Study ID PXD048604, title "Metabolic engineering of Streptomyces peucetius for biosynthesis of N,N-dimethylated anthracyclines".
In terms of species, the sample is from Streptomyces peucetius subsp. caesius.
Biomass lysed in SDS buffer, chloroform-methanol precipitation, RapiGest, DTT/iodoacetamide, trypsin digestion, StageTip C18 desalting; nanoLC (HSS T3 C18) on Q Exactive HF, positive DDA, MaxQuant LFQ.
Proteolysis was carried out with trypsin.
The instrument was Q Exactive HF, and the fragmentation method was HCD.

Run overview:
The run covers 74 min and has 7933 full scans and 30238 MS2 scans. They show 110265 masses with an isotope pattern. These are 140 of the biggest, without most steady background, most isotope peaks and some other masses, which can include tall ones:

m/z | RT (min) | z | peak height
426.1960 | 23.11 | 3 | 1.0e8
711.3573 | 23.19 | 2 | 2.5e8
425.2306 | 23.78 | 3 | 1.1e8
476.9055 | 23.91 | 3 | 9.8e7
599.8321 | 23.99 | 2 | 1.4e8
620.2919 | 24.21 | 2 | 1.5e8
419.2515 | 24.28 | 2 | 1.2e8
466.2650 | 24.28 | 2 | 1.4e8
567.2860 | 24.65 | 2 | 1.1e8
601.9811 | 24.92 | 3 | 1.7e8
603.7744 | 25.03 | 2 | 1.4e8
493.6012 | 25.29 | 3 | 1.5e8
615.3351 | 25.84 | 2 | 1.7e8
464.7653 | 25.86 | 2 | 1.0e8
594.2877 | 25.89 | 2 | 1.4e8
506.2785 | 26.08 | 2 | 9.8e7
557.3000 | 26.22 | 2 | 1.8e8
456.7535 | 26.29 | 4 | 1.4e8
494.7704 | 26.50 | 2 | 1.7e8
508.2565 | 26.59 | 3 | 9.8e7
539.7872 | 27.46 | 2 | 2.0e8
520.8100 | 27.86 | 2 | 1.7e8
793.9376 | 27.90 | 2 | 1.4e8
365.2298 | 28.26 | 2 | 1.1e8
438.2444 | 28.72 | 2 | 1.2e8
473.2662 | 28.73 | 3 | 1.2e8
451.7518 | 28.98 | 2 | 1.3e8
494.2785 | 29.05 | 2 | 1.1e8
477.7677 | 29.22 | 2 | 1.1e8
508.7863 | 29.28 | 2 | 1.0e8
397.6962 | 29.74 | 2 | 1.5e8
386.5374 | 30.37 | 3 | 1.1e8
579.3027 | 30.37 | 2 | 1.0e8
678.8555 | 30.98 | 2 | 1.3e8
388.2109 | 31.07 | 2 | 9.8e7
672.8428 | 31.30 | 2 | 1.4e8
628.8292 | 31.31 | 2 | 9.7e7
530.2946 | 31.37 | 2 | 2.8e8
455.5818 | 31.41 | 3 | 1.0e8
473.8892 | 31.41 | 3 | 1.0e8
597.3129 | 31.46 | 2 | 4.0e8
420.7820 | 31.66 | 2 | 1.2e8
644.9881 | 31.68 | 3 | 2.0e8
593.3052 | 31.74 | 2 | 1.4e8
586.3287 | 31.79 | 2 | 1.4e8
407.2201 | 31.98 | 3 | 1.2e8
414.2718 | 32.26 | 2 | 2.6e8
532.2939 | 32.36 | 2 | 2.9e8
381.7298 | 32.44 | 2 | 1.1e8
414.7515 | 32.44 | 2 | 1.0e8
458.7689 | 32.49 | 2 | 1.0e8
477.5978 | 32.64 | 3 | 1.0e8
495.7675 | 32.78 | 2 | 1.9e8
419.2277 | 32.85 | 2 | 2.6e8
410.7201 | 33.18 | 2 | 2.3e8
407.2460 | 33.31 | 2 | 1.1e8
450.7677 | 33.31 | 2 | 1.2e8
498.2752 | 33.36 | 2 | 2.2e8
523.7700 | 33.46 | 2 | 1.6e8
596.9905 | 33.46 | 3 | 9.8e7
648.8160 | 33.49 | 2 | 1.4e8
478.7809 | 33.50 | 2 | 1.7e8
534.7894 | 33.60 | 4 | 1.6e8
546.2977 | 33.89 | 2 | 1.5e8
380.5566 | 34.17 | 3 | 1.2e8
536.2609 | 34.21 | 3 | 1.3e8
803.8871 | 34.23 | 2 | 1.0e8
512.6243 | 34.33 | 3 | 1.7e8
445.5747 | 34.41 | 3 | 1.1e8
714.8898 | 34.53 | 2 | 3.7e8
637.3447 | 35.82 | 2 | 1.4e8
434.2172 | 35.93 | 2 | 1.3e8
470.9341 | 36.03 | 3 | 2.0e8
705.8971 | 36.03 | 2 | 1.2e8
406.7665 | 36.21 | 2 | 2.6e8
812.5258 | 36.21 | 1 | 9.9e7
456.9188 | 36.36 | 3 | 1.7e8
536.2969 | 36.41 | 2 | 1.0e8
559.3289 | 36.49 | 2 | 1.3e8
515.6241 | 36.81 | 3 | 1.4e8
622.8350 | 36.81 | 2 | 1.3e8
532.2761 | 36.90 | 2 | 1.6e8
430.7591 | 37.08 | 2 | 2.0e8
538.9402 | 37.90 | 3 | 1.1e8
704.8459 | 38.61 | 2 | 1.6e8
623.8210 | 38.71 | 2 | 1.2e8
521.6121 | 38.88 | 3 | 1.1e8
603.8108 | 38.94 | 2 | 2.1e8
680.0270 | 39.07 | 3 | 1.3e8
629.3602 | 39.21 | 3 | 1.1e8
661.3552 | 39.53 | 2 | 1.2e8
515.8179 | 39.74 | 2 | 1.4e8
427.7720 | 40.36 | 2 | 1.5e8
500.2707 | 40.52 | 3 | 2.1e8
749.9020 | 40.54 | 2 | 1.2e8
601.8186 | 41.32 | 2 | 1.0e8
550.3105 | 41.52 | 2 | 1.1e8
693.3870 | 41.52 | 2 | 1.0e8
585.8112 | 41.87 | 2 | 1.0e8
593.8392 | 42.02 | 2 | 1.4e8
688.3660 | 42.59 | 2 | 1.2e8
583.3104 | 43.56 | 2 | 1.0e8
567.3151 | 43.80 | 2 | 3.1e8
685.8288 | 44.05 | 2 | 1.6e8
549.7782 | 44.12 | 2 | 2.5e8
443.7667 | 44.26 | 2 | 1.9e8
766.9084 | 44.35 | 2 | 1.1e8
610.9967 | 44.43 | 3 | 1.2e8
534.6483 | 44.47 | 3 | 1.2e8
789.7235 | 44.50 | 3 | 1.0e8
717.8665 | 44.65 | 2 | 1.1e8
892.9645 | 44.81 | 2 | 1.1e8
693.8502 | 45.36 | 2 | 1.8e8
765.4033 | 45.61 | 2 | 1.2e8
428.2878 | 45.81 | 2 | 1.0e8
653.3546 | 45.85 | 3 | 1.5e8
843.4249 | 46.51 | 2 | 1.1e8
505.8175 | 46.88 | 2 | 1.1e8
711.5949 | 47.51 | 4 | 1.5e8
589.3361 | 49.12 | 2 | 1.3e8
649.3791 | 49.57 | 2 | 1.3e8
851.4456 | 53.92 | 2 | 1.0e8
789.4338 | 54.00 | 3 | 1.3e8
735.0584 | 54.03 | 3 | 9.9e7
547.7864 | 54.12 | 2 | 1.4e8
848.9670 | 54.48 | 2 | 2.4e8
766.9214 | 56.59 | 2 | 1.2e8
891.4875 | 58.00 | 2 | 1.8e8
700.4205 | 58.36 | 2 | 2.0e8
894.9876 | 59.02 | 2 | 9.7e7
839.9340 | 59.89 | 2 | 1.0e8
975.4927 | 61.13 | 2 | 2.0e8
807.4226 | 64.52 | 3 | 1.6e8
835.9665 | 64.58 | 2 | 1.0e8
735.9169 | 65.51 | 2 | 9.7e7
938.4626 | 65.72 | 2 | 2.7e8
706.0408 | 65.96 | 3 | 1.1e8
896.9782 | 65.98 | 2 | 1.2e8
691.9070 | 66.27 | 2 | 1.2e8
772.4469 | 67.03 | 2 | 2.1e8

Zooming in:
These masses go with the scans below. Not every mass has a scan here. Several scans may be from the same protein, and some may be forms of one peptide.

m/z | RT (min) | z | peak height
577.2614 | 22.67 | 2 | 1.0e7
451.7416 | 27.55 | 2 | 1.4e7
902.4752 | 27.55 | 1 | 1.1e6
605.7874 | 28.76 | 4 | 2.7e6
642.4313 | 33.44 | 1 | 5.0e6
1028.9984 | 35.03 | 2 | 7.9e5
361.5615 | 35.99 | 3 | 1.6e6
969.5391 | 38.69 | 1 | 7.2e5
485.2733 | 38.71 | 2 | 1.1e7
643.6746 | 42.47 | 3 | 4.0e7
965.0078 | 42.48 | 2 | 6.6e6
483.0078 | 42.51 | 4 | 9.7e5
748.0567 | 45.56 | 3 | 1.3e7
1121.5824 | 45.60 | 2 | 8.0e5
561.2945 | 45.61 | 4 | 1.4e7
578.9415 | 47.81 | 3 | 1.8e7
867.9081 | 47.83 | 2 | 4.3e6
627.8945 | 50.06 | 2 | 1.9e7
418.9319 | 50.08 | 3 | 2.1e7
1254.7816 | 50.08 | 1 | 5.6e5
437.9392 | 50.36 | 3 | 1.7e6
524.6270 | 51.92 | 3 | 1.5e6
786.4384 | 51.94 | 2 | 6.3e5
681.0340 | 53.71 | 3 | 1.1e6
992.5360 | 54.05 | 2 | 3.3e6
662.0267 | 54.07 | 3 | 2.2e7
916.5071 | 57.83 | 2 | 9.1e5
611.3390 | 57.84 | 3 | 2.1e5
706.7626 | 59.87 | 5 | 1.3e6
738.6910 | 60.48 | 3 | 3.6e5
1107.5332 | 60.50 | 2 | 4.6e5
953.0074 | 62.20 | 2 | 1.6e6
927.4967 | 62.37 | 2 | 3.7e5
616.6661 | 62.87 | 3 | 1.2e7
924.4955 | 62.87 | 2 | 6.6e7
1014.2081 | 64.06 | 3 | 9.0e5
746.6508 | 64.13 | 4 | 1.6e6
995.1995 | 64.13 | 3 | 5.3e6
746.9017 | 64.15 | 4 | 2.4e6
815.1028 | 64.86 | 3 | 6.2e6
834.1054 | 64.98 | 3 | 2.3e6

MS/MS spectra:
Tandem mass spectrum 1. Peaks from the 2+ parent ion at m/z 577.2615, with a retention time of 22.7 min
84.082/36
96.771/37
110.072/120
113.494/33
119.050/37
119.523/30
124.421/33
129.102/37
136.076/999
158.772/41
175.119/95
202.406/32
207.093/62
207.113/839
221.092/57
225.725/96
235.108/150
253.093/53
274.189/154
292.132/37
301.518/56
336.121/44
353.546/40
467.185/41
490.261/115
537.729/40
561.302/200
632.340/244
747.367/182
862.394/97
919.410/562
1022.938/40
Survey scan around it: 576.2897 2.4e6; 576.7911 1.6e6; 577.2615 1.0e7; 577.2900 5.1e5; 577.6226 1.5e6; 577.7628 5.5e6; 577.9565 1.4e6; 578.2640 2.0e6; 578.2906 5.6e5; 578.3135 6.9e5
Matches:
* AYGDDAASEVR (firm)
Ions assigned:
m/z 136.076: immonium Y
m/z 175.119: y(1)
m/z 207.113: a(2)
m/z 221.092: int(YG)
m/z 235.108: b(2)
m/z 274.189: y(2)
m/z 292.132: b(3)
m/z 336.121: int(YGD)
m/z 490.261: y(4)
m/z 561.302: y(5)
m/z 632.340: y(6)
m/z 747.367: y(7)
m/z 862.394: y(8)
m/z 919.410: y(9)

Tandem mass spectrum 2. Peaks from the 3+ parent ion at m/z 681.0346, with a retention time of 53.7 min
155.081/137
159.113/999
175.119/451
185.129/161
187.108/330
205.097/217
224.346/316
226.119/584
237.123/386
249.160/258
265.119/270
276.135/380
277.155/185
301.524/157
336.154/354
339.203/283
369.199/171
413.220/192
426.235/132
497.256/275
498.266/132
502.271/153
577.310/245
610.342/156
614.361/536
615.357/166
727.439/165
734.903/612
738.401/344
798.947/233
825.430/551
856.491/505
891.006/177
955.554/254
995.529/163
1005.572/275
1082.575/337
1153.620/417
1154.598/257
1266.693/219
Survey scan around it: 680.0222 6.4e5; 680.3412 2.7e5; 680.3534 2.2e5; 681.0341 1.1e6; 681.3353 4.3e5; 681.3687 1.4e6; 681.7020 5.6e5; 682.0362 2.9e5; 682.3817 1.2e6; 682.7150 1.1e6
Matches:
* SVSPQLYIASGISGAIQH(+57.02)R (good)
From: Electron transfer flavoprotein subunit alpha/FixB family protein (OGH68_04225, A0ABY6I1B5)
Ions assigned:
m/z 159.113: a(2)
m/z 175.119: y(1)
m/z 185.129: int(IA)
m/z 187.108: b(2)
m/z 226.119: int(PQ)
m/z 249.160: int(LY-CO)
m/z 277.155: int(LY)
m/z 339.203: int(PQL)
m/z 369.199: y(2)
m/z 413.220: y(7)++
m/z 426.235: int(SPQL)
m/z 497.256: y(3)
m/z 498.266: y(9)++
m/z 577.310: y(11)++
m/z 610.342: y(4)
m/z 738.401: y(6)
m/z 825.430: y(7)
m/z 995.529: y(9)
m/z 1082.575: y(10)
m/z 1153.620: y(11)
m/z 1266.693: y(12)

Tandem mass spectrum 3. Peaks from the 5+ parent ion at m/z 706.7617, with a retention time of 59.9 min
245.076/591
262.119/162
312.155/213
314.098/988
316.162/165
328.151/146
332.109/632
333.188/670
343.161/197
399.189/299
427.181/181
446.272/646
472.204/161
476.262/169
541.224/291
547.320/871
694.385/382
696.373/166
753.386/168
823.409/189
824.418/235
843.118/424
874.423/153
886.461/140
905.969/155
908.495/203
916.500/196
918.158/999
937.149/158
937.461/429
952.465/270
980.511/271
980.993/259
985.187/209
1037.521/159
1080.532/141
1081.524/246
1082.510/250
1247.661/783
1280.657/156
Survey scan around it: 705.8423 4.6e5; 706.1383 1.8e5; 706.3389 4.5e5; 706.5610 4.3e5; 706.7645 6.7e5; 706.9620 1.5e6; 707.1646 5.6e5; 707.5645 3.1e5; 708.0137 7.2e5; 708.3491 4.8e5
Matches: not identified

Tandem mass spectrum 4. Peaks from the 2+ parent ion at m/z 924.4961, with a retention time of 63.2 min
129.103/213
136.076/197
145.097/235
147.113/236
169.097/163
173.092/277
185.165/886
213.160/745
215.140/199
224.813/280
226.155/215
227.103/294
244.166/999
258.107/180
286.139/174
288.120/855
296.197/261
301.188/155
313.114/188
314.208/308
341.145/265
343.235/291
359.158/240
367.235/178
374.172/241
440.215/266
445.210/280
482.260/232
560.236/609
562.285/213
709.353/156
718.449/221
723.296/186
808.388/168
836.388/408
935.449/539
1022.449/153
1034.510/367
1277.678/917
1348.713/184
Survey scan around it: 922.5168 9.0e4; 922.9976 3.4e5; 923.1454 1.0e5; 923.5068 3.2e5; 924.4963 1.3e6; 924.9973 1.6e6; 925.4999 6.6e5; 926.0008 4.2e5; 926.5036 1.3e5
Matches:
* VLTADAPEFADYLVVPK (firm)
From: Electron transfer flavoprotein subunit alpha/FixB family protein (OGH68_04225, A0ABY6I1B5)
Ions assigned:
m/z 129.103: y(1)-H2O
m/z 136.076: immonium Y
m/z 145.097: int(TA-CO)
m/z 147.113: y(1)
m/z 169.097: int(AP)
m/z 173.092: int(TA)
m/z 185.165: a(2)
m/z 213.160: b(2)
m/z 215.140: int(LT)
m/z 226.155: y(2)-H2O
m/z 227.103: int(PE)
m/z 244.166: y(2)
m/z 258.107: int(ADA)
m/z 288.120: int(TAD)
m/z 296.197: b(3)-H2O
m/z 314.208: b(3)
m/z 343.235: y(3)
m/z 359.158: int(TADA)
m/z 367.235: b(4)-H2O
m/z 374.172: int(PEF)
m/z 445.210: int(APEF)
m/z 482.260: b(5)-H2O
m/z 560.236: int(PEFAD)
m/z 718.449: y(6)
m/z 723.296: int(PEFADY)
m/z 1277.678: y(11)
m/z 1348.713: y(12)

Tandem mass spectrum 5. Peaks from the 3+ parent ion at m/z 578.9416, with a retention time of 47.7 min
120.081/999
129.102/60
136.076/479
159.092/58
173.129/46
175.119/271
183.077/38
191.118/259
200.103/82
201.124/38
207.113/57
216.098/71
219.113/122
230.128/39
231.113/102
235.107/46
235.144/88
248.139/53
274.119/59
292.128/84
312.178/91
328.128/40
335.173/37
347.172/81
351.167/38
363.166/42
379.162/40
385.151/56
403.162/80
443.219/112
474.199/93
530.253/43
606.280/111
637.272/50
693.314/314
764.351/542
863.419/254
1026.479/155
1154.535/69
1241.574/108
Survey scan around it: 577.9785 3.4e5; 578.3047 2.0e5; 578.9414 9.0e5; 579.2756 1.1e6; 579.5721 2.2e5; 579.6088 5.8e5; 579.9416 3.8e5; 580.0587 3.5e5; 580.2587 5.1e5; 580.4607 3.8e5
Matches:
* FAQFSGAYVASYMHR (firm)
Ions assigned:
m/z 120.081: immonium F
m/z 136.076: immonium Y
m/z 175.119: y(1)
m/z 191.118: a(2)
m/z 200.103: int(AQ)
m/z 207.113: int(FS-CO)
m/z 216.098: int(SGA)
m/z 219.113: b(2)
m/z 235.107: int(FS)
m/z 274.119: int(FSG-H2O)
m/z 292.128: int(FSG)
m/z 312.178: y(2)
m/z 347.172: b(3)
m/z 363.166: int(QFS)
m/z 379.162: int(SGAY)
m/z 443.219: y(3)
m/z 606.280: y(4)
m/z 693.314: y(5)
m/z 764.351: y(6)
m/z 863.419: y(7)
m/z 1026.479: y(8)
m/z 1154.535: y(10)
m/z 1241.574: y(11)

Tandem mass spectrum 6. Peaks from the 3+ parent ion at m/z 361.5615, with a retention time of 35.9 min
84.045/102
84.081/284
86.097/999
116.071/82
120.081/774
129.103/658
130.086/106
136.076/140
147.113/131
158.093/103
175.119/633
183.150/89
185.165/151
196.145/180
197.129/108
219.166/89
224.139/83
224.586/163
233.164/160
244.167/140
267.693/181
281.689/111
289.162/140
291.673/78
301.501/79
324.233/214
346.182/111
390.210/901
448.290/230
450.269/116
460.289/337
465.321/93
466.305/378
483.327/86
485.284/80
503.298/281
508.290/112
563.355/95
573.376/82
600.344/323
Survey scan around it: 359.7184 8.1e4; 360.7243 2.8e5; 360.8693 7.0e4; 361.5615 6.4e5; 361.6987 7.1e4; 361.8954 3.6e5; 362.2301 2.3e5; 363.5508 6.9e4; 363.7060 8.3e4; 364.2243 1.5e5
Matches:
* QIKLPLTNR (firm)
Ions assigned:
m/z 84.045: immonium Q-NH3
m/z 84.081: immonium K-NH3
m/z 86.097: immonium L/I
m/z 158.093: y(1)-NH3
m/z 175.119: y(1)
m/z 224.139: b(2)-H2O
m/z 233.164: b(4)-H2O++
m/z 281.689: b(5)-H2O++
m/z 289.162: y(2)
m/z 291.673: y(5)-H2O++
m/z 390.210: y(3)
m/z 465.321: b(4)-H2O
m/z 466.305: b(4)-NH3
m/z 483.327: b(4)
m/z 485.284: y(4)-H2O
m/z 503.298: y(4)
m/z 563.355: b(5)-NH3
m/z 600.344: y(5)

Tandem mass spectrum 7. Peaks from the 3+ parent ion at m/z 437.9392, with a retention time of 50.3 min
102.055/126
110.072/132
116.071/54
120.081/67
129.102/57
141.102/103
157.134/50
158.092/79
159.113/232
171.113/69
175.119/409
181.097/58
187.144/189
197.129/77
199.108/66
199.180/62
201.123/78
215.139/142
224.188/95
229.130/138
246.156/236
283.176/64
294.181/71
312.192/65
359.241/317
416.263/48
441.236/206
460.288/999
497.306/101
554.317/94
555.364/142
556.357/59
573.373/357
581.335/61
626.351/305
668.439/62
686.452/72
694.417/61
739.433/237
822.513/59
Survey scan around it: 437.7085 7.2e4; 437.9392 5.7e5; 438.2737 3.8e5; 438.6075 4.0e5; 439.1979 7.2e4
Matches:
* (+57.02)-KPTLELLTLAR (speculative)
* K(+57.02)PTLELLTLAR (speculative)
Positional isomers that this scan does not fully resolve.
From: Electron transfer flavoprotein subunit alpha/FixB family protein (OGH68_04225, A0ABY6I1B5), if the peptide is right
Ions assigned (top candidate):
m/z 102.055: immonium E
m/z 158.092: y(1)-NH3
m/z 171.113: int(PT-CO)
m/z 175.119: y(1)
m/z 181.097: int(PT-H2O)
m/z 187.144: int(TL-CO)
m/z 197.129: int(TL-H2O)
m/z 199.108: int(PT)
m/z 215.139: int(TL)
m/z 229.130: y(2)-NH3
m/z 246.156: y(2)
m/z 283.176: b(2)
m/z 294.181: int(PTL-H2O)
m/z 312.192: int(PTL)
m/z 359.241: y(3)
m/z 441.236: int(PTLE)
m/z 460.288: y(4)
m/z 497.306: b(4)
m/z 554.317: int(PTLEL)
m/z 555.364: y(5)-H2O
m/z 573.373: y(5)
m/z 626.351: b(5)
m/z 668.439: y(6)-H2O
m/z 686.452: y(6)
m/z 739.433: b(6)

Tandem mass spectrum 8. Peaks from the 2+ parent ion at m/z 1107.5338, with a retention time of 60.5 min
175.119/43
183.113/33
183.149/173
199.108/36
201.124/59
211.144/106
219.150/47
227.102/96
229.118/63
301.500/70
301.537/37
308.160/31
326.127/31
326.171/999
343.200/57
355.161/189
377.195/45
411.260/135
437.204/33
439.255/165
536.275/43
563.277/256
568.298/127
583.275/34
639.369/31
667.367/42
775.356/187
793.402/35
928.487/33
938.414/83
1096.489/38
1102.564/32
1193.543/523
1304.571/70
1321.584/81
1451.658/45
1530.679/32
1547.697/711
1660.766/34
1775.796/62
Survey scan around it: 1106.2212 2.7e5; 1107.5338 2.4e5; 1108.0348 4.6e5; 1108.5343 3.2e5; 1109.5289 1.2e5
Matches:
* EVPLDLPEQPSAYPDWMAR (firm)
Ions assigned:
m/z 175.119: y(1)
m/z 183.149: int(PL-CO)
m/z 199.108: int(PE-CO)
m/z 201.124: a(2)
m/z 211.144: int(PL)
m/z 227.102: int(PE)
m/z 229.118: b(2)
m/z 308.160: b(3)-H2O
m/z 326.171: b(3)
m/z 355.161: int(PEQ)
m/z 377.195: y(3)
m/z 411.260: a(4)
m/z 439.255: b(4)
m/z 536.275: b(5)-H2O
m/z 563.277: y(4)
m/z 639.369: a(6)
m/z 667.367: b(6)
m/z 775.356: y(6)
m/z 938.414: y(7)
m/z 1096.489: y(9)
m/z 1193.543: y(10)
m/z 1304.571: y(11)-NH3
m/z 1530.679: y(13)-NH3
m/z 1547.697: y(13)
m/z 1660.766: y(14)
m/z 1775.796: y(15)

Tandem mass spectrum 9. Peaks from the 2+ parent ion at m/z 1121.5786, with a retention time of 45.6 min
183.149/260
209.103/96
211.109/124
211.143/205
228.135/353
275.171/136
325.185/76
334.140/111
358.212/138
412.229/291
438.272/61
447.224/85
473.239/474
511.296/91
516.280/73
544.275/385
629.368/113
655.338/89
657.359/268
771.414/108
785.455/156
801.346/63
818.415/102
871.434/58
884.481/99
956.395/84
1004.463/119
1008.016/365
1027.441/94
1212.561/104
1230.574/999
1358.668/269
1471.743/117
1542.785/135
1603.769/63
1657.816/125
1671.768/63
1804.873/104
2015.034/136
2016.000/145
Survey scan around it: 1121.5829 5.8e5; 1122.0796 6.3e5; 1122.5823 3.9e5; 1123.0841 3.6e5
Matches:
* VQPIFDALKPEGEYGSVHAGK (firm)
Ions assigned:
m/z 183.149: int(PI-CO)
m/z 209.103: int(HA)
m/z 211.109: b(2)-NH3
m/z 211.143: int(PI)
m/z 228.135: b(2)
m/z 275.171: y(3)
m/z 325.185: b(3)
m/z 334.140: int(FDA)
m/z 358.212: int(PIF)
m/z 412.229: y(4)
m/z 438.272: b(4)
m/z 447.224: int(IFDA)
m/z 473.239: int(PIFD)
m/z 511.296: y(5)
m/z 544.275: int(PIFDA)
m/z 657.359: int(PIFDAL)
m/z 771.414: b(7)
m/z 818.415: y(8)
m/z 884.481: b(8)
m/z 1004.463: y(10)
m/z 1008.016: y(19)++
m/z 1212.561: y(12)-H2O
m/z 1230.574: y(12)
m/z 1358.668: y(13)
m/z 1471.743: y(14)
m/z 1542.785: y(15)
m/z 1657.816: y(16)
m/z 1804.873: y(17)
m/z 2015.034: y(19)

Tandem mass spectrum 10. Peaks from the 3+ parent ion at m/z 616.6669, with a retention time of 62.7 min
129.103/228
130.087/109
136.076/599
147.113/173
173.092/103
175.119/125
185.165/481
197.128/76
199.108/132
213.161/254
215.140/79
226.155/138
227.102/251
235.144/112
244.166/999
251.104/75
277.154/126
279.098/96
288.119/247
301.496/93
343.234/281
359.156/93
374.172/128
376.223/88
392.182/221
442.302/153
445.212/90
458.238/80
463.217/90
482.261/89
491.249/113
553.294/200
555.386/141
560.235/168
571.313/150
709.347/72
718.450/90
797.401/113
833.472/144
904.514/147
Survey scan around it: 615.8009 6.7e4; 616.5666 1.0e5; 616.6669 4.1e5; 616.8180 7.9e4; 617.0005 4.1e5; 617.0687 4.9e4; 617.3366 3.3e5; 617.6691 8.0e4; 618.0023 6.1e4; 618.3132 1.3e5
Same neutral mass as scan 4, in a different charge state and at about the same time. The peaks in common include that scan's b(2), y(1), y(2), y(3) and y(6).
Matches:
* VLTADAPEFADYLVVPK (firm)
From: Electron transfer flavoprotein subunit alpha/FixB family protein (OGH68_04225, A0ABY6I1B5)
Ions assigned:
m/z 129.103: y(1)-H2O
m/z 130.087: y(1)-NH3
m/z 136.076: immonium Y
m/z 147.113: y(1)
m/z 173.092: int(TA)
m/z 185.165: a(2)
m/z 197.128: int(VP)
m/z 199.108: int(PE-CO)
m/z 213.161: b(2)
m/z 215.140: int(LT)
m/z 226.155: y(2)-H2O
m/z 227.102: int(PE)
m/z 244.166: y(2)
m/z 251.104: int(DY-CO)
m/z 277.154: int(YL)
m/z 279.098: int(DY)
m/z 288.119: int(TAD)
m/z 343.234: y(3)
m/z 359.156: int(TADA)
m/z 374.172: int(PEF)
m/z 376.223: int(YLV)
m/z 392.182: int(DYL)
m/z 442.302: y(4)
m/z 463.217: int(ADYL)
m/z 482.261: b(5)-H2O
m/z 491.249: int(DYLV)
m/z 553.294: b(6)-H2O
m/z 555.386: y(5)
m/z 560.235: int(PEFAD)
m/z 571.313: b(6)
m/z 718.450: y(6)
m/z 797.401: b(8)
m/z 833.472: y(7)
m/z 904.514: y(8)

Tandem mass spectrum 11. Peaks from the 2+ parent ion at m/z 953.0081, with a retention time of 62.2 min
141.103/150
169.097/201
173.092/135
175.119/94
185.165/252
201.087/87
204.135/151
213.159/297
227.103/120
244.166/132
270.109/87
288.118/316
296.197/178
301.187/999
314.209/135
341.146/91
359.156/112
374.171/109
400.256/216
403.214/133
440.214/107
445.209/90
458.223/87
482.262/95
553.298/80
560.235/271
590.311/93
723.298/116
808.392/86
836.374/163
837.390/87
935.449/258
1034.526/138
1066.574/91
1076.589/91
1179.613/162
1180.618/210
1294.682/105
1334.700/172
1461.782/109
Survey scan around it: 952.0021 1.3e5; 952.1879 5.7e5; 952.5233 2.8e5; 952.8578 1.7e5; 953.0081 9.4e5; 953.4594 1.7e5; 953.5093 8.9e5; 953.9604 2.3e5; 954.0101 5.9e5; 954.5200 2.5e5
Matches: unidentified

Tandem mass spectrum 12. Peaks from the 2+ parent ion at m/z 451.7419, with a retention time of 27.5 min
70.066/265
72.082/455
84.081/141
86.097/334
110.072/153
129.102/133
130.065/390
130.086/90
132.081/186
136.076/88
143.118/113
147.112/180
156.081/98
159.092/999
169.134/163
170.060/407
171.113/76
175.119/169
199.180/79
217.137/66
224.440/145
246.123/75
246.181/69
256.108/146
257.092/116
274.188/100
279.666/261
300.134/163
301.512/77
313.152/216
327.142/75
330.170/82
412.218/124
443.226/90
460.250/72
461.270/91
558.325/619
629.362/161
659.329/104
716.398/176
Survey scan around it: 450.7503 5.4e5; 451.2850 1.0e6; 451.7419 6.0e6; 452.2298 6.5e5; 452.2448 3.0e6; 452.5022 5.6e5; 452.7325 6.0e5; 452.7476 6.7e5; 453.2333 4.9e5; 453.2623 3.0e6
Matches:
* WSAPGSAVK (firm)
Ions assigned:
m/z 70.066: immonium P
m/z 72.082: immonium V
m/z 84.081: immonium K-NH3
m/z 129.102: y(1)-H2O
m/z 130.086: y(1)-NH3
m/z 143.118: int(AV-CO)
m/z 147.112: y(1)
m/z 159.092: immonium W
m/z 171.113: int(AV)
m/z 246.123: a(2)
m/z 246.181: y(2)
m/z 256.108: b(2)-H2O
m/z 279.666: y(6)++
m/z 313.152: int(SAPG)
m/z 327.142: b(3)-H2O
m/z 412.218: int(PGSAV)
m/z 443.226: p-NH3++
m/z 461.270: y(5)
m/z 558.325: y(6)
m/z 629.362: y(7)
m/z 716.398: y(8)

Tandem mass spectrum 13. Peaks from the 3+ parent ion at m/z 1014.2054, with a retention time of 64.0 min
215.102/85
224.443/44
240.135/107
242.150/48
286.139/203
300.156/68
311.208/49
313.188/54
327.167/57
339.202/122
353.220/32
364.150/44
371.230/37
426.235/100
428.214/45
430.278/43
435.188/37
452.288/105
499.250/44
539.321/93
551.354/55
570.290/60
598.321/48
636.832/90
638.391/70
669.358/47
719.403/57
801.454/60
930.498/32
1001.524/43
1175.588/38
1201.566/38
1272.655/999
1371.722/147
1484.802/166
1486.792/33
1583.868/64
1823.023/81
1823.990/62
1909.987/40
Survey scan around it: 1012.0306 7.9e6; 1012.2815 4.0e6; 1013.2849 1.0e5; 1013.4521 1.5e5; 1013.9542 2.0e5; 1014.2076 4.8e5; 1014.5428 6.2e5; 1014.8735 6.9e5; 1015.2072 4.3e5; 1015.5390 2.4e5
Matches:
* VDALQAAYEAVSPAAVLVPSSAEGK(+57.02)EIAAR (speculative)
* VDALQAAYEAVSPAAVLVPSSAEGKE(+57.02)IAAR (speculative)
Positional isomers that this scan does not fully resolve.
From: Electron transfer flavoprotein subunit alpha/FixB family protein (OGH68_04225, A0ABY6I1B5), if the peptide is right
Ions assigned (top candidate):
m/z 215.102: b(2)
m/z 240.135: int(PAA)
m/z 242.150: int(LQ)
m/z 286.139: b(3)
m/z 300.156: int(DAL)
m/z 313.188: int(ALQ)
m/z 327.167: int(SPAA)
m/z 339.202: int(PAAV)
m/z 364.150: int(AYE)
m/z 428.214: int(DALQ)
m/z 430.278: y(4)
m/z 435.188: int(AAYE)
m/z 452.288: int(PAAVL)
m/z 551.354: int(PAAVLV)
m/z 598.321: b(6)
m/z 636.832: y(12)++
m/z 669.358: b(7)
m/z 801.454: y(7)
m/z 930.498: y(8)
m/z 1001.524: y(9)
m/z 1175.588: y(11)
m/z 1201.566: b(12)-NH3
m/z 1272.655: y(12)
m/z 1371.722: y(13)
m/z 1484.802: y(14)
m/z 1583.868: y(15)
m/z 1823.023: y(18)

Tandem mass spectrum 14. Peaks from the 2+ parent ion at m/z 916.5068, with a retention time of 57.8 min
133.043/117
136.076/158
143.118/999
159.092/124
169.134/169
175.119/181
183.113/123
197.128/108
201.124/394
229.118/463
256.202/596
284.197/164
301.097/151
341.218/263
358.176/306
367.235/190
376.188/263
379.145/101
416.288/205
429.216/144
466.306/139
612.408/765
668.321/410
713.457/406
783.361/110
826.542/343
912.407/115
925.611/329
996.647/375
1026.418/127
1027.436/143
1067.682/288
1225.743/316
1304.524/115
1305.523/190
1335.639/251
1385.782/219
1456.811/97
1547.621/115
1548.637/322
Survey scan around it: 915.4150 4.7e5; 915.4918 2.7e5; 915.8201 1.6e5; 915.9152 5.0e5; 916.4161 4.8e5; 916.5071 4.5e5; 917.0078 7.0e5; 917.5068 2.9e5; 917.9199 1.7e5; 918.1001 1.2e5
Matches:
* EVFAC(+57.02)GTAAVITPVGLVK (firm)
Ions assigned:
m/z 133.043: immonium C(cam)
m/z 169.134: int(PV-CO)
m/z 197.128: int(PV)
m/z 201.124: a(2)
m/z 229.118: b(2)
m/z 284.197: int(AVI)
m/z 358.176: b(3)-H2O
m/z 367.235: int(PVGL)
m/z 376.188: b(3)
m/z 379.145: int(FAC(+57.02))
m/z 416.288: y(4)
m/z 429.216: b(4)-H2O
m/z 466.306: int(PVGLV)
m/z 612.408: y(6)
m/z 713.457: y(7)
m/z 826.542: y(8)
m/z 925.611: y(9)
m/z 996.647: y(10)
m/z 1067.682: y(11)
m/z 1225.743: y(13)
m/z 1385.782: y(14)
m/z 1456.811: y(15)

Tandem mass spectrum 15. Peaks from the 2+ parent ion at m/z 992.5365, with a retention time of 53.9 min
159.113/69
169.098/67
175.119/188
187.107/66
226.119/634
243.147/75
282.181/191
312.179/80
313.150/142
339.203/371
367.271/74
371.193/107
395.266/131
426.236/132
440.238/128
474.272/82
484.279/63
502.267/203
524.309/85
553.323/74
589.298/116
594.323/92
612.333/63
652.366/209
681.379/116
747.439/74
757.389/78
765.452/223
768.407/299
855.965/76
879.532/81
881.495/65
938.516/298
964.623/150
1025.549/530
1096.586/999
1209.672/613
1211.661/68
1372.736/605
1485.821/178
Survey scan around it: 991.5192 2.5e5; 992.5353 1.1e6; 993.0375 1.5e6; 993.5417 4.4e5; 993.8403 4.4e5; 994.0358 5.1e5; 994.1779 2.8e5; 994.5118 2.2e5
Compared with scan 2, this peptide measures about 57.02 Da lighter. Recurring here: that scan's b(2) and y(1). Shifted by that mass: that scan's y(2) to 312.179, y(3) to 440.238, y(4) to 553.323, y(6) to 681.379, y(7) to 768.407.
Matches:
* SVSPQLYIASGISGAIQHR (firm)
From: Electron transfer flavoprotein subunit alpha/FixB family protein (OGH68_04225, A0ABY6I1B5)
Ions assigned:
m/z 159.113: a(2)
m/z 169.098: b(2)-H2O
m/z 175.119: y(1)
m/z 187.107: b(2)
m/z 226.119: int(PQ)
m/z 312.179: y(2)
m/z 313.150: int(SPQ)
m/z 339.203: int(PQL)
m/z 371.193: b(4)
m/z 426.236: int(SPQL)
m/z 440.238: y(3)
m/z 502.267: int(PQLY)
m/z 553.323: y(4)
m/z 594.323: b(6)-H2O
m/z 612.333: b(6)
m/z 681.379: y(6)
m/z 757.389: b(7)-H2O
m/z 768.407: y(7)
m/z 855.965: y(16)++
m/z 881.495: y(8)
m/z 938.516: y(9)
m/z 1025.549: y(10)
m/z 1096.586: y(11)
m/z 1209.672: y(12)
m/z 1372.736: y(13)
m/z 1485.821: y(14)

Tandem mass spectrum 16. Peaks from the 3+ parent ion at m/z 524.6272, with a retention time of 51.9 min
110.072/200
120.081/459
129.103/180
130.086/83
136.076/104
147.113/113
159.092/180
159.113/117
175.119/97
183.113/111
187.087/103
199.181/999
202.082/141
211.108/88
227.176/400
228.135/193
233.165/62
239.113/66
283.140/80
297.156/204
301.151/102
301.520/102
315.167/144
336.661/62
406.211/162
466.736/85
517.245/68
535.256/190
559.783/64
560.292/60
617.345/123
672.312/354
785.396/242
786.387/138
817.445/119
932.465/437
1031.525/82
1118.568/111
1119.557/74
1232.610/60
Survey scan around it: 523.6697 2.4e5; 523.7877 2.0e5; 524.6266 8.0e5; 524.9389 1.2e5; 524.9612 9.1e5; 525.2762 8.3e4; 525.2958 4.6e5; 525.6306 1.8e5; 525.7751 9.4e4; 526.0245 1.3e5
Matches:
* ILLNSVFLHEC(+57.02)VK (firm)
Ions assigned:
m/z 110.072: immonium H
m/z 120.081: immonium F
m/z 129.103: y(1)-H2O
m/z 130.086: y(1)-NH3
m/z 147.113: y(1)
m/z 199.181: a(2)
m/z 202.082: int(NS)
m/z 227.176: b(2)
m/z 228.135: int(LN)
m/z 283.140: int(NSV-H2O)
m/z 297.156: int(LNS-H2O)
m/z 301.151: int(NSV)
m/z 315.167: int(LNS)
m/z 336.661: y(5)++
m/z 406.211: y(3)
m/z 466.736: y(7)++
m/z 517.245: y(4)-H2O
m/z 535.256: y(4)
m/z 559.783: y(9)++
m/z 672.312: y(5)
m/z 785.396: y(6)
m/z 932.465: y(7)
m/z 1031.525: y(8)
m/z 1118.568: y(9)
m/z 1232.610: y(10)

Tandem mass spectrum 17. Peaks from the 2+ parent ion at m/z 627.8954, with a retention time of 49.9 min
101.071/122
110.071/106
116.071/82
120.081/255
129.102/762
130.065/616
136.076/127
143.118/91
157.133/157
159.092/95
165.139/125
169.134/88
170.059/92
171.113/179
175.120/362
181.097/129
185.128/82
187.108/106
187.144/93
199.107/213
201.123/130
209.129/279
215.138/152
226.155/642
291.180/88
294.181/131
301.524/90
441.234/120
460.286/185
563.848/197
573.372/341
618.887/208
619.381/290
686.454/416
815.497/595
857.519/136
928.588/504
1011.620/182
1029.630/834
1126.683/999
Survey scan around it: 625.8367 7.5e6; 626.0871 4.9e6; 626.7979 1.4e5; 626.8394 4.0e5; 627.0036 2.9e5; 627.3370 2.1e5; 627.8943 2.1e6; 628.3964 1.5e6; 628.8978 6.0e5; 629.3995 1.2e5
Matches:
* KPTLELLTLAR (firm)
From: Electron transfer flavoprotein subunit alpha/FixB family protein (OGH68_04225, A0ABY6I1B5)
Ions assigned:
m/z 157.133: int(LA-CO)
m/z 171.113: int(PT-CO)
m/z 175.120: y(1)
m/z 181.097: int(PT-H2O)
m/z 185.128: int(LA)
m/z 187.144: int(TL-CO)
m/z 199.107: int(PT)
m/z 209.129: b(2)-NH3
m/z 215.138: int(TL)
m/z 226.155: b(2)
m/z 441.234: int(PTLE)
m/z 460.286: y(4)
m/z 563.848: y(10)++
m/z 573.372: y(5)
m/z 618.887: p-H2O++
m/z 619.381: p-NH3++
m/z 686.454: y(6)
m/z 815.497: y(7)
m/z 928.588: y(8)
m/z 1011.620: y(9)-H2O
m/z 1029.630: y(9)
m/z 1126.683: y(10)

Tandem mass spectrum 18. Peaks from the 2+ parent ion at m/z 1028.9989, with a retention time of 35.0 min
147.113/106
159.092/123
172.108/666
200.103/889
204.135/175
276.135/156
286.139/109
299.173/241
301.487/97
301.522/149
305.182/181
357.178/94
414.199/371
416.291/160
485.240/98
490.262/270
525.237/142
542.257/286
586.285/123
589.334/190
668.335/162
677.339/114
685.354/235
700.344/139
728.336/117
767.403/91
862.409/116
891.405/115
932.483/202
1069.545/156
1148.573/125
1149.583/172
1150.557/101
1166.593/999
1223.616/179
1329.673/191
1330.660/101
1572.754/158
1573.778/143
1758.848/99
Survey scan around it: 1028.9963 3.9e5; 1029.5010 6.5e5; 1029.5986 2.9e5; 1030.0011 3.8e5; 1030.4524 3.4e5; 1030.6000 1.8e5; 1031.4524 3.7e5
Matches:
* (+57.02)-AAVDAGWYPHTNQVGQTGK (fair)
From: Electron transfer flavoprotein subunit alpha/FixB family protein (OGH68_04225, A0ABY6I1B5), if the peptide is right
Ions assigned:
m/z 147.113: y(1)
m/z 159.092: immonium W
m/z 172.108: a(2)
m/z 200.103: b(2)
m/z 204.135: y(2)
m/z 286.139: int(AVD)
m/z 299.173: b(3)
m/z 305.182: y(3)
m/z 357.178: int(AVDA)
m/z 414.199: b(4)
m/z 485.240: b(5)
m/z 490.262: y(5)
m/z 542.257: b(6)
m/z 589.334: y(6)
m/z 677.339: int(PHTNQV)
m/z 700.344: a(7)
m/z 728.336: b(7)
m/z 891.405: b(8)
m/z 932.483: y(9)
m/z 1069.545: y(10)
m/z 1148.573: y(11)-H2O
m/z 1149.583: y(11)-NH3
m/z 1166.593: y(11)
m/z 1329.673: y(12)
m/z 1572.754: y(14)
m/z 1758.848: y(16)

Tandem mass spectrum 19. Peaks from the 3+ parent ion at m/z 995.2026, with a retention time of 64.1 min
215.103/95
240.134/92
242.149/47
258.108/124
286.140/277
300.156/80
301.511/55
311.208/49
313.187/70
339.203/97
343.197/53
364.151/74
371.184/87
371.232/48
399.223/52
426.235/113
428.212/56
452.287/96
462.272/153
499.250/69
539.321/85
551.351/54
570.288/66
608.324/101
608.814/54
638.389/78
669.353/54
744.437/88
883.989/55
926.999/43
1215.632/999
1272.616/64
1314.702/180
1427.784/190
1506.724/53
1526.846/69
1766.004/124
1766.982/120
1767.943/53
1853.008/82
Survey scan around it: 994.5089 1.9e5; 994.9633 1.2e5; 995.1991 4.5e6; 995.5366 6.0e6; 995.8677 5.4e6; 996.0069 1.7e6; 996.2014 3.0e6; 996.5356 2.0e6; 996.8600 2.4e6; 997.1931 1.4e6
Matches:
* VDALQAAYEAVSPAAVLVPSSAEGKEIAAR (good)
From: Electron transfer flavoprotein subunit alpha/FixB family protein (OGH68_04225, A0ABY6I1B5)
Ions assigned:
m/z 215.103: b(2)
m/z 240.134: int(PAA)
m/z 242.149: int(LQ)
m/z 258.108: int(AEG)
m/z 286.140: b(3)
m/z 300.156: int(DAL)
m/z 313.187: int(ALQ)
m/z 339.203: int(PAAV)
m/z 364.151: int(AYE)
m/z 399.223: b(4)
m/z 428.212: int(DALQ)
m/z 452.287: int(PAAVL)
m/z 608.324: y(12)++
m/z 669.353: b(7)
m/z 744.437: y(7)
m/z 926.999: y(19)++
m/z 1215.632: y(12)
m/z 1314.702: y(13)
m/z 1427.784: y(14)
m/z 1526.846: y(15)
m/z 1853.008: y(19)

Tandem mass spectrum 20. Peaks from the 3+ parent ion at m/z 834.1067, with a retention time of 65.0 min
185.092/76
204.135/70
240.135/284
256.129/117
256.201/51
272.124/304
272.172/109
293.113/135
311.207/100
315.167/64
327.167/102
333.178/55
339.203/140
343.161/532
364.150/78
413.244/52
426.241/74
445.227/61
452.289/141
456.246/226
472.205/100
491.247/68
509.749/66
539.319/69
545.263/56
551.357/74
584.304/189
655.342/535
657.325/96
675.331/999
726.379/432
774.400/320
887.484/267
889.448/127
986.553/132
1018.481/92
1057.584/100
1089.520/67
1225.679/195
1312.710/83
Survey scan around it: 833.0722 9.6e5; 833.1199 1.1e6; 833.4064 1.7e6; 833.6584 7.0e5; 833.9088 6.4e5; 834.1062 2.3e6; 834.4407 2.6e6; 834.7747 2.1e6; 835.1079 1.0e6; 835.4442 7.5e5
Matches:
* (+57.02)-VDALQAAYEAVSPAAVLVPSSAEGK (fair)
From: Electron transfer flavoprotein subunit alpha/FixB family protein (OGH68_04225, A0ABY6I1B5), if the peptide is right
Ions assigned:
m/z 185.092: int(SP)
m/z 204.135: y(2)
m/z 240.135: int(PAA)
m/z 256.129: int(SPA)
m/z 272.124: b(2)
m/z 293.113: int(YE)
m/z 315.167: a(3)
m/z 327.167: int(SPAA)
m/z 333.178: y(3)
m/z 339.203: int(PAAV)
m/z 343.161: b(3)
m/z 364.150: int(AYE)
m/z 452.289: int(PAAVL)
m/z 456.246: b(4)
m/z 472.205: int(PSSAE)
m/z 491.247: y(5)
m/z 551.357: int(PAAVLV)
m/z 584.304: b(5)
m/z 655.342: b(6)
m/z 657.325: y(7)-H2O
m/z 675.331: y(7)
m/z 726.379: b(7)
m/z 774.400: y(8)
m/z 887.484: y(9)
m/z 889.448: b(8)
m/z 986.553: y(10)
m/z 1018.481: b(9)
m/z 1057.584: y(11)
m/z 1089.520: b(10)
m/z 1225.679: y(13)
m/z 1312.710: y(14)

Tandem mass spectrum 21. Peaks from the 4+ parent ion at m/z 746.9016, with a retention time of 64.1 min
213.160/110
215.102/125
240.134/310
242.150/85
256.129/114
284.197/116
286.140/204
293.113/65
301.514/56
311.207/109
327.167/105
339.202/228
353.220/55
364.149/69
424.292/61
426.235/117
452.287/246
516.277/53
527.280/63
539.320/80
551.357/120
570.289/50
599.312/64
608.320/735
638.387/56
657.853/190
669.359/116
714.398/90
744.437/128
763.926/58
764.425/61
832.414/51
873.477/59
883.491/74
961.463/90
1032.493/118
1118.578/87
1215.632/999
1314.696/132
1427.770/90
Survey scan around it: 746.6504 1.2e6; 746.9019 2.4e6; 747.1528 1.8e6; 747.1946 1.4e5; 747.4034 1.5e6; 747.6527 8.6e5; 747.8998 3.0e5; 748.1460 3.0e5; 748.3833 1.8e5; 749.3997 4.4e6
Matches:
* VDALQAAYEAVSPAAVLVPSSAEGKEIAAR via the M+1 peak (firm)
From: Electron transfer flavoprotein subunit alpha/FixB family protein (OGH68_04225, A0ABY6I1B5)
Ions assigned:
m/z 213.160: int(VL)
m/z 215.102: b(2)
m/z 240.134: int(PAA)
m/z 242.150: int(LQ)
m/z 256.129: int(SPA)
m/z 284.197: int(AVL)
m/z 286.140: b(3)
m/z 293.113: int(YE)
m/z 327.167: int(SPAA)
m/z 339.202: int(PAAV)
m/z 364.149: int(AYE)
m/z 452.287: int(PAAVL)
m/z 516.277: y(10)++
m/z 527.280: b(5)
m/z 551.357: int(PAAVLV)
m/z 599.312: y(12)-H2O++
m/z 608.320: y(12)++
m/z 657.853: y(13)++
m/z 669.359: b(7)
m/z 714.398: y(14)++
m/z 744.437: y(7)
m/z 763.926: y(15)++
m/z 764.425: y(15)++ isotope
m/z 832.414: b(8)
m/z 873.477: y(8)
m/z 883.491: y(18)++
m/z 961.463: b(9)
m/z 1032.493: b(10)
m/z 1118.578: y(11)
m/z 1215.632: y(12)
m/z 1314.696: y(13)
m/z 1427.770: y(14)

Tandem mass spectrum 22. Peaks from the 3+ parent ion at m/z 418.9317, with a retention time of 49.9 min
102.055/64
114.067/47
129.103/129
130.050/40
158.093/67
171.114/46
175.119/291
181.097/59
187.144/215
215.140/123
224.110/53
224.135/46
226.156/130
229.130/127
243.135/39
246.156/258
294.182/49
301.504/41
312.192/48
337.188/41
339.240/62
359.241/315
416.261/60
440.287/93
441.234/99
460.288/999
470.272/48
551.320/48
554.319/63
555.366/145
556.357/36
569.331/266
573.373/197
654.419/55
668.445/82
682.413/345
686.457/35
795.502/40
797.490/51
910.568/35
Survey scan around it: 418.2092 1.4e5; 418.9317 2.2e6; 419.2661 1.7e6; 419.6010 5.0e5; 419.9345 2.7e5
The same neutral mass as scan 17, in a different charge state and at about the same time. The peaks in common include that scan's b(2), y(1), y(4), y(5) and y(6).
Matches:
* KPTLELLTLAR (firm)
From: Electron transfer flavoprotein subunit alpha/FixB family protein (OGH68_04225, A0ABY6I1B5)
Ions assigned:
m/z 102.055: immonium E
m/z 158.093: y(1)-NH3
m/z 175.119: y(1)
m/z 187.144: int(TL-CO)
m/z 215.140: int(TL)
m/z 226.156: b(2)
m/z 229.130: y(2)-NH3
m/z 243.135: int(LE)
m/z 246.156: y(2)
m/z 294.182: int(PTL-H2O)
m/z 312.192: int(PTL)
m/z 359.241: y(3)
m/z 440.287: b(4)
m/z 441.234: int(PTLE)
m/z 460.288: y(4)
m/z 551.320: b(5)-H2O
m/z 554.319: int(PTLEL)
m/z 555.366: y(5)-H2O
m/z 569.331: b(5)
m/z 573.373: y(5)
m/z 654.419: a(6)
m/z 668.445: y(6)-H2O
m/z 682.413: b(6)
m/z 686.457: y(6)
m/z 795.502: b(7)
m/z 797.490: y(7)-H2O
m/z 910.568: y(8)-H2O

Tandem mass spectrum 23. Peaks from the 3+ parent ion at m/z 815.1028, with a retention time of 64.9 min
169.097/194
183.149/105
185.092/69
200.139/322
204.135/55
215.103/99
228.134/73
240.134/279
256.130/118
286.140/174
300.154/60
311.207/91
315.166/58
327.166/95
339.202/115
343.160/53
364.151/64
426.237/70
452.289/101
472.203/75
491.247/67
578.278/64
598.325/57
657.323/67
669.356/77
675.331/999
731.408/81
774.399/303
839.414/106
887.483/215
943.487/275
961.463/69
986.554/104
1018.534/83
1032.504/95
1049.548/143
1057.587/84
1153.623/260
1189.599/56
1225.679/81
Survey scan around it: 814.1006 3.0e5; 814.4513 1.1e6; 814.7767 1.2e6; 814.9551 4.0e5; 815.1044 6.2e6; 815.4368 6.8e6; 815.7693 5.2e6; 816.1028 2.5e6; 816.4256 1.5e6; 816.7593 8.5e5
Compared with scan 19, this peptide measures about 540.30 Da lighter. Recurring here: scan 19's b(2), b(3) and b(7). Shifted by that mass: that scan's y(7) to 204.135 (y(2) here), y(12) to 675.331 (y(7) here), y(13) to 774.399 (y(8) here), y(14) to 887.483 (y(9) here), y(15) to 986.554 (y(10) here).
Matches:
* VDALQAAYEAVSPAAVLVPSSAEGK (good)
From: Electron transfer flavoprotein subunit alpha/FixB family protein (OGH68_04225, A0ABY6I1B5)
Ions assigned:
m/z 169.097: int(PA)
m/z 185.092: int(SP)
m/z 204.135: y(2)
m/z 215.103: b(2)
m/z 240.134: int(PAA)
m/z 256.130: int(SPA)
m/z 286.140: b(3)
m/z 300.154: int(DAL)
m/z 315.166: y(3)-H2O
m/z 327.166: int(SPAA)
m/z 339.202: int(PAAV)
m/z 343.160: int(PSSA)
m/z 364.151: int(AYE)
m/z 452.289: int(PAAVL)
m/z 472.203: int(PSSAE)
m/z 491.247: y(5)
m/z 578.278: y(6)
m/z 598.325: b(6)
m/z 657.323: y(7)-H2O
m/z 669.356: b(7)
m/z 675.331: y(7)
m/z 774.399: y(8)
m/z 887.483: y(9)
m/z 961.463: b(9)
m/z 986.554: y(10)
m/z 1032.504: b(10)
m/z 1057.587: y(11)
m/z 1225.679: y(13)

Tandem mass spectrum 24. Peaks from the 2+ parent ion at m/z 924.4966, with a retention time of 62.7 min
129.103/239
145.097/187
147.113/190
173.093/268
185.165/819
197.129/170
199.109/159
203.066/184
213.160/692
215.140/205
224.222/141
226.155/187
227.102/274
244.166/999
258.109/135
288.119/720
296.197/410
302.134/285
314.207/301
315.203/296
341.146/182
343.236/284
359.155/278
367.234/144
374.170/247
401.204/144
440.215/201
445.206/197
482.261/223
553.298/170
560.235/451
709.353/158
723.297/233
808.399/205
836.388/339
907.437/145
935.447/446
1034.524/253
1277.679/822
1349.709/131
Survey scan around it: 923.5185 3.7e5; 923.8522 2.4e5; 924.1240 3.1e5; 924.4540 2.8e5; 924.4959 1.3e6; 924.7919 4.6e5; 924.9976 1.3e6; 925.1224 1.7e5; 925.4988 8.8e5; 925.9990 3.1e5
Same neutral mass as scan 10, in a different charge state and at about the same time. Recurring here: scan 10's b(2), y(1), y(2) and y(3).
Matches:
* VLTADAPEFADYLVVPK (good)
From: Electron transfer flavoprotein subunit alpha/FixB family protein (OGH68_04225, A0ABY6I1B5)
Ions assigned:
m/z 129.103: y(1)-H2O
m/z 145.097: int(TA-CO)
m/z 147.113: y(1)
m/z 173.093: int(TA)
m/z 185.165: a(2)
m/z 197.129: int(VP)
m/z 199.109: int(PE-CO)
m/z 213.160: b(2)
m/z 215.140: int(LT)
m/z 226.155: y(2)-H2O
m/z 227.102: int(PE)
m/z 244.166: y(2)
m/z 258.109: int(ADA)
m/z 288.119: int(TAD)
m/z 296.197: b(3)-H2O
m/z 314.207: b(3)
m/z 343.236: y(3)
m/z 359.155: int(TADA)
m/z 367.234: b(4)-H2O
m/z 374.170: int(PEF)
m/z 401.204: int(LTAD)
m/z 445.206: int(APEF)
m/z 482.261: b(5)-H2O
m/z 553.298: b(6)-H2O
m/z 560.235: int(PEFAD)
m/z 723.297: int(PEFADY)
m/z 1277.679: y(11)

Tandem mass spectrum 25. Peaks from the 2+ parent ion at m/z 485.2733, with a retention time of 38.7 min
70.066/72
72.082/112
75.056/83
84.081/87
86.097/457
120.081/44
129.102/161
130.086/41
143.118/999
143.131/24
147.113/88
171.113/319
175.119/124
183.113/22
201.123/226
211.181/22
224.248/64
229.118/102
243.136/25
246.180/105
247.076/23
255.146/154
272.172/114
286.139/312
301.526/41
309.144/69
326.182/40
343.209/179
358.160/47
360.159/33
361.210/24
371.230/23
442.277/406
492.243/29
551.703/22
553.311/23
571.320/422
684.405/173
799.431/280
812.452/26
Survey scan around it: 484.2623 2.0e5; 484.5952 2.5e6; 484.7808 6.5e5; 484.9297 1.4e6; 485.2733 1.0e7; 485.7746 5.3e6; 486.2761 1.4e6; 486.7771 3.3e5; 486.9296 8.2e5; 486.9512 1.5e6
Matches:
* GIDLEVAPR (firm)
Ions assigned:
m/z 70.066: immonium P
m/z 72.082: immonium V
m/z 86.097: immonium L/I
m/z 143.118: a(2)
m/z 171.113: b(2)
m/z 175.119: y(1)
m/z 201.123: int(ID-CO)
m/z 229.118: int(ID)
m/z 243.136: int(LE)
m/z 255.146: y(2)-NH3
m/z 272.172: y(2)
m/z 286.139: b(3)
m/z 326.182: y(3)-NH3
m/z 343.209: y(3)
m/z 358.160: int(DLE)
m/z 442.277: y(4)
m/z 553.311: y(5)-H2O
m/z 571.320: y(5)
m/z 684.405: y(6)
m/z 799.431: y(7)

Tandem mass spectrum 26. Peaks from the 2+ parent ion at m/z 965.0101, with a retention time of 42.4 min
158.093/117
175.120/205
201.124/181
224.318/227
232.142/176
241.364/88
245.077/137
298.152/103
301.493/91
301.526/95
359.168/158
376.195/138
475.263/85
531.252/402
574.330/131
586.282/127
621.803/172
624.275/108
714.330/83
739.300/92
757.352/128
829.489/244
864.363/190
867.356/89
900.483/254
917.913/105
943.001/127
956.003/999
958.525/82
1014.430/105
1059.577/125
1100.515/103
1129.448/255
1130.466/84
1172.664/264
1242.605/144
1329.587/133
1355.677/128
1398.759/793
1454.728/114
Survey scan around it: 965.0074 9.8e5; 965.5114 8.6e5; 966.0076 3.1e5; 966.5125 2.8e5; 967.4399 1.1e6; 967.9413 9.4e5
Matches:
* ESTGRPELTEAAIVVSGGR (firm)
From: Electron transfer flavoprotein subunit alpha/FixB family protein (OGH68_04225, A0ABY6I1B5)
Ions assigned:
m/z 158.093: y(1)-NH3
m/z 175.120: y(1)
m/z 232.142: y(2)
m/z 359.168: y(4)-NH3
m/z 376.195: y(4)
m/z 475.263: y(5)
m/z 531.252: b(5)
m/z 574.330: y(6)
m/z 586.282: b(11)++
m/z 621.803: b(12)++
m/z 757.352: b(7)
m/z 829.489: y(9)
m/z 900.483: y(18)++
m/z 956.003: p-H2O++
m/z 958.525: y(10)
m/z 1059.577: y(11)
m/z 1100.515: b(10)
m/z 1172.664: y(12)
m/z 1242.605: b(12)
m/z 1355.677: b(13)
m/z 1398.759: y(14)
Apparently also in the isolation window: DIDEETVDFQDNYDGR, charge 2, m/z 965.90; its peaks: y(5) 624.275, y(6) 739.300, y(7) 867.356, y(8) 1014.430, y(9) 1129.448

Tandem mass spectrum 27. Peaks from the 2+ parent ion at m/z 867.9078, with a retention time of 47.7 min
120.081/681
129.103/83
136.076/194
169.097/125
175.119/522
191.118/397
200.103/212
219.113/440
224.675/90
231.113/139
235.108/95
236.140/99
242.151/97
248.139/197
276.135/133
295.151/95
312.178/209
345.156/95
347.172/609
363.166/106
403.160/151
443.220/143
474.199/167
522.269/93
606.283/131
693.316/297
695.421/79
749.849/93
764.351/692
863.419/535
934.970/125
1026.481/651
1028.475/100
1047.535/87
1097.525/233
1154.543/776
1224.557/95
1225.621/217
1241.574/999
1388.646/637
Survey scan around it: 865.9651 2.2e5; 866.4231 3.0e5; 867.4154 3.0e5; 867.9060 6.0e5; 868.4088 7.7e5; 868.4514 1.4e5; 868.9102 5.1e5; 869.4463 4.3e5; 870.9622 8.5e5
Same neutral mass as scan 5, in a different charge state and at about the same time. Recurring here: that scan's y(3), y(4), y(5), y(6), y(7), y(8), y(10) and y(11).
Matches:
* FAQFSGAYVASYMHR (firm)
Ions assigned:
m/z 120.081: immonium F
m/z 136.076: immonium Y
m/z 175.119: y(1)
m/z 191.118: a(2)
m/z 200.103: int(AQ)
m/z 219.113: b(2)
m/z 235.108: int(FS)
m/z 248.139: int(QF-CO)
m/z 276.135: int(QF)
m/z 295.151: y(2)-NH3
m/z 312.178: y(2)
m/z 345.156: int(QFS-H2O)
m/z 347.172: b(3)
m/z 363.166: int(QFS)
m/z 443.220: y(3)
m/z 606.283: y(4)
m/z 693.316: y(5)
m/z 749.849: y(13)-H2O++
m/z 764.351: y(6)
m/z 863.419: y(7)
m/z 1026.481: y(8)
m/z 1097.525: y(9)
m/z 1154.543: y(10)
m/z 1224.557: y(11)-NH3
m/z 1241.574: y(11)
m/z 1388.646: y(12)

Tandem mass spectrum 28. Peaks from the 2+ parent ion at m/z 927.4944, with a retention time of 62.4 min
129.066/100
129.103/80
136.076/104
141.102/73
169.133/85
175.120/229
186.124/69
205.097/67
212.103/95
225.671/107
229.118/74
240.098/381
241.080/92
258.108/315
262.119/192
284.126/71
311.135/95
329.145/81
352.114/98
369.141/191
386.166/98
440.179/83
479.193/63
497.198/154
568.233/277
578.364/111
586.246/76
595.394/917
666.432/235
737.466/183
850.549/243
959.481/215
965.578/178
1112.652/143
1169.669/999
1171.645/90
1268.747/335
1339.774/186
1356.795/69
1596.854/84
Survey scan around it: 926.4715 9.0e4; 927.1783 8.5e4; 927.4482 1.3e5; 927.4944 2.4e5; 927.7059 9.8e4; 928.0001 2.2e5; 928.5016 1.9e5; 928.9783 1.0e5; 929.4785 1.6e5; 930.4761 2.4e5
Matches:
* EQEQAVGFDLAAPPLLR (firm)
Ions assigned:
m/z 175.120: y(1)
m/z 205.097: int(GF)
m/z 229.118: int(DL)
m/z 240.098: b(2)-H2O
m/z 241.080: b(2)-NH3
m/z 258.108: b(2)
m/z 311.135: int(EQA-H2O)
m/z 329.145: int(EQA)
m/z 369.141: b(3)-H2O
m/z 386.166: int(QEQ)
m/z 497.198: b(4)-H2O
m/z 568.233: b(5)-H2O
m/z 578.364: y(5)-NH3
m/z 586.246: b(5)
m/z 595.394: y(5)
m/z 666.432: y(6)
m/z 737.466: y(7)
m/z 850.549: y(8)
m/z 965.578: y(9)
m/z 1112.652: y(10)
m/z 1169.669: y(11)
m/z 1268.747: y(12)
m/z 1339.774: y(13)

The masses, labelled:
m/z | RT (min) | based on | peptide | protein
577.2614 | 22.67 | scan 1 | AYGDDAASEVR | -
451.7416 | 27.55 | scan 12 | WSAPGSAVK | -
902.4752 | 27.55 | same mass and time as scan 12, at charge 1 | WSAPGSAVK | -
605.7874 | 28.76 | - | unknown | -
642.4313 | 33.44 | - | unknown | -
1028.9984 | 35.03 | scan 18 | (+57.02)-AAVDAGWYPHTNQVGQTGK (uncertain) | Electron transfer flavoprotein subunit alpha/FixB family protein (A0ABY6I1B5), if the peptide is right
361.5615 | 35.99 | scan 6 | QIKLPLTNR | -
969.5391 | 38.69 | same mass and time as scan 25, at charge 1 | GIDLEVAPR | -
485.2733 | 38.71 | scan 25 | GIDLEVAPR | -
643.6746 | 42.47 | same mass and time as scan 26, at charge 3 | ESTGRPELTEAAIVVSGGR | Electron transfer flavoprotein subunit alpha/FixB family protein (A0ABY6I1B5)
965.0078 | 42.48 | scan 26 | ESTGRPELTEAAIVVSGGR | Electron transfer flavoprotein subunit alpha/FixB family protein (A0ABY6I1B5)
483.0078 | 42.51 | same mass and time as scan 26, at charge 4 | ESTGRPELTEAAIVVSGGR | Electron transfer flavoprotein subunit alpha/FixB family protein (A0ABY6I1B5)
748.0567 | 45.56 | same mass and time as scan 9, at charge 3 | VQPIFDALKPEGEYGSVHAGK | -
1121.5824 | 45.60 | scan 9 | VQPIFDALKPEGEYGSVHAGK | -
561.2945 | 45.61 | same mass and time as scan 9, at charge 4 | VQPIFDALKPEGEYGSVHAGK | -
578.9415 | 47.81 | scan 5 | FAQFSGAYVASYMHR | -
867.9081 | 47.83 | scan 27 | FAQFSGAYVASYMHR | -
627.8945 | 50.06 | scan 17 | KPTLELLTLAR | Electron transfer flavoprotein subunit alpha/FixB family protein (A0ABY6I1B5)
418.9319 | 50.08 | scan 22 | KPTLELLTLAR | Electron transfer flavoprotein subunit alpha/FixB family protein (A0ABY6I1B5)
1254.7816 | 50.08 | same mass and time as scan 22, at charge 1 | KPTLELLTLAR | Electron transfer flavoprotein subunit alpha/FixB family protein (A0ABY6I1B5)
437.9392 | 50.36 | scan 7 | (+57.02)-KPTLELLTLAR (only a guess) | Electron transfer flavoprotein subunit alpha/FixB family protein (A0ABY6I1B5), if the peptide is right
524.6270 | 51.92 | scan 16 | ILLNSVFLHEC(+57.02)VK | -
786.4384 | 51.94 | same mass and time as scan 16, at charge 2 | ILLNSVFLHEC(+57.02)VK | -
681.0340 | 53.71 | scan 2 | SVSPQLYIASGISGAIQH(+57.02)R | Electron transfer flavoprotein subunit alpha/FixB family protein (A0ABY6I1B5)
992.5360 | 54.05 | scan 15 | SVSPQLYIASGISGAIQHR | Electron transfer flavoprotein subunit alpha/FixB family protein (A0ABY6I1B5)
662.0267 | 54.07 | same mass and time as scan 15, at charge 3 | SVSPQLYIASGISGAIQHR | Electron transfer flavoprotein subunit alpha/FixB family protein (A0ABY6I1B5)
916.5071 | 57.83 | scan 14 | EVFAC(+57.02)GTAAVITPVGLVK | -
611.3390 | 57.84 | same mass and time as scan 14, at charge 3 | EVFAC(+57.02)GTAAVITPVGLVK | -
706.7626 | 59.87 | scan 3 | unknown | -
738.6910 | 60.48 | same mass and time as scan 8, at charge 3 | EVPLDLPEQPSAYPDWMAR | -
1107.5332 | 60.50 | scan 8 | EVPLDLPEQPSAYPDWMAR | -
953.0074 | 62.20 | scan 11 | unknown | -
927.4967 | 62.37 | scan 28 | EQEQAVGFDLAAPPLLR | -
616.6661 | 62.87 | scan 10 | VLTADAPEFADYLVVPK | Electron transfer flavoprotein subunit alpha/FixB family protein (A0ABY6I1B5)
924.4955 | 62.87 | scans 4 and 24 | VLTADAPEFADYLVVPK | Electron transfer flavoprotein subunit alpha/FixB family protein (A0ABY6I1B5)
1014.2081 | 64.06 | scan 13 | VDALQAAYEAVSPAAVLVPSSAEGK(+57.02)EIAAR (only a guess) | Electron transfer flavoprotein subunit alpha/FixB family protein (A0ABY6I1B5), if the peptide is right
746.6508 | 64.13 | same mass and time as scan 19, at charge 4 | VDALQAAYEAVSPAAVLVPSSAEGKEIAAR | Electron transfer flavoprotein subunit alpha/FixB family protein (A0ABY6I1B5)
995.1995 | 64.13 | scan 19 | VDALQAAYEAVSPAAVLVPSSAEGKEIAAR | Electron transfer flavoprotein subunit alpha/FixB family protein (A0ABY6I1B5)
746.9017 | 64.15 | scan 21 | VDALQAAYEAVSPAAVLVPSSAEGKEIAAR via the M+1 peak | Electron transfer flavoprotein subunit alpha/FixB family protein (A0ABY6I1B5)
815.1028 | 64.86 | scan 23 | VDALQAAYEAVSPAAVLVPSSAEGK | Electron transfer flavoprotein subunit alpha/FixB family protein (A0ABY6I1B5)
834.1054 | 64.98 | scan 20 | (+57.02)-VDALQAAYEAVSPAAVLVPSSAEGK (uncertain) | Electron transfer flavoprotein subunit alpha/FixB family protein (A0ABY6I1B5), if the peptide is right

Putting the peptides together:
- Scans 2, 4, 10, 15, 17, 19, 21, 22, 23, 24 and 26: 6 peptides of Electron transfer flavoprotein subunit alpha/FixB family protein (OGH68_04225, A0ABY6I1B5). These scans cover residues 17-27, 56-102, 190-208 and 254-272 of its 320 residues. Scans 7, 13, 18 and 20 may belong here too.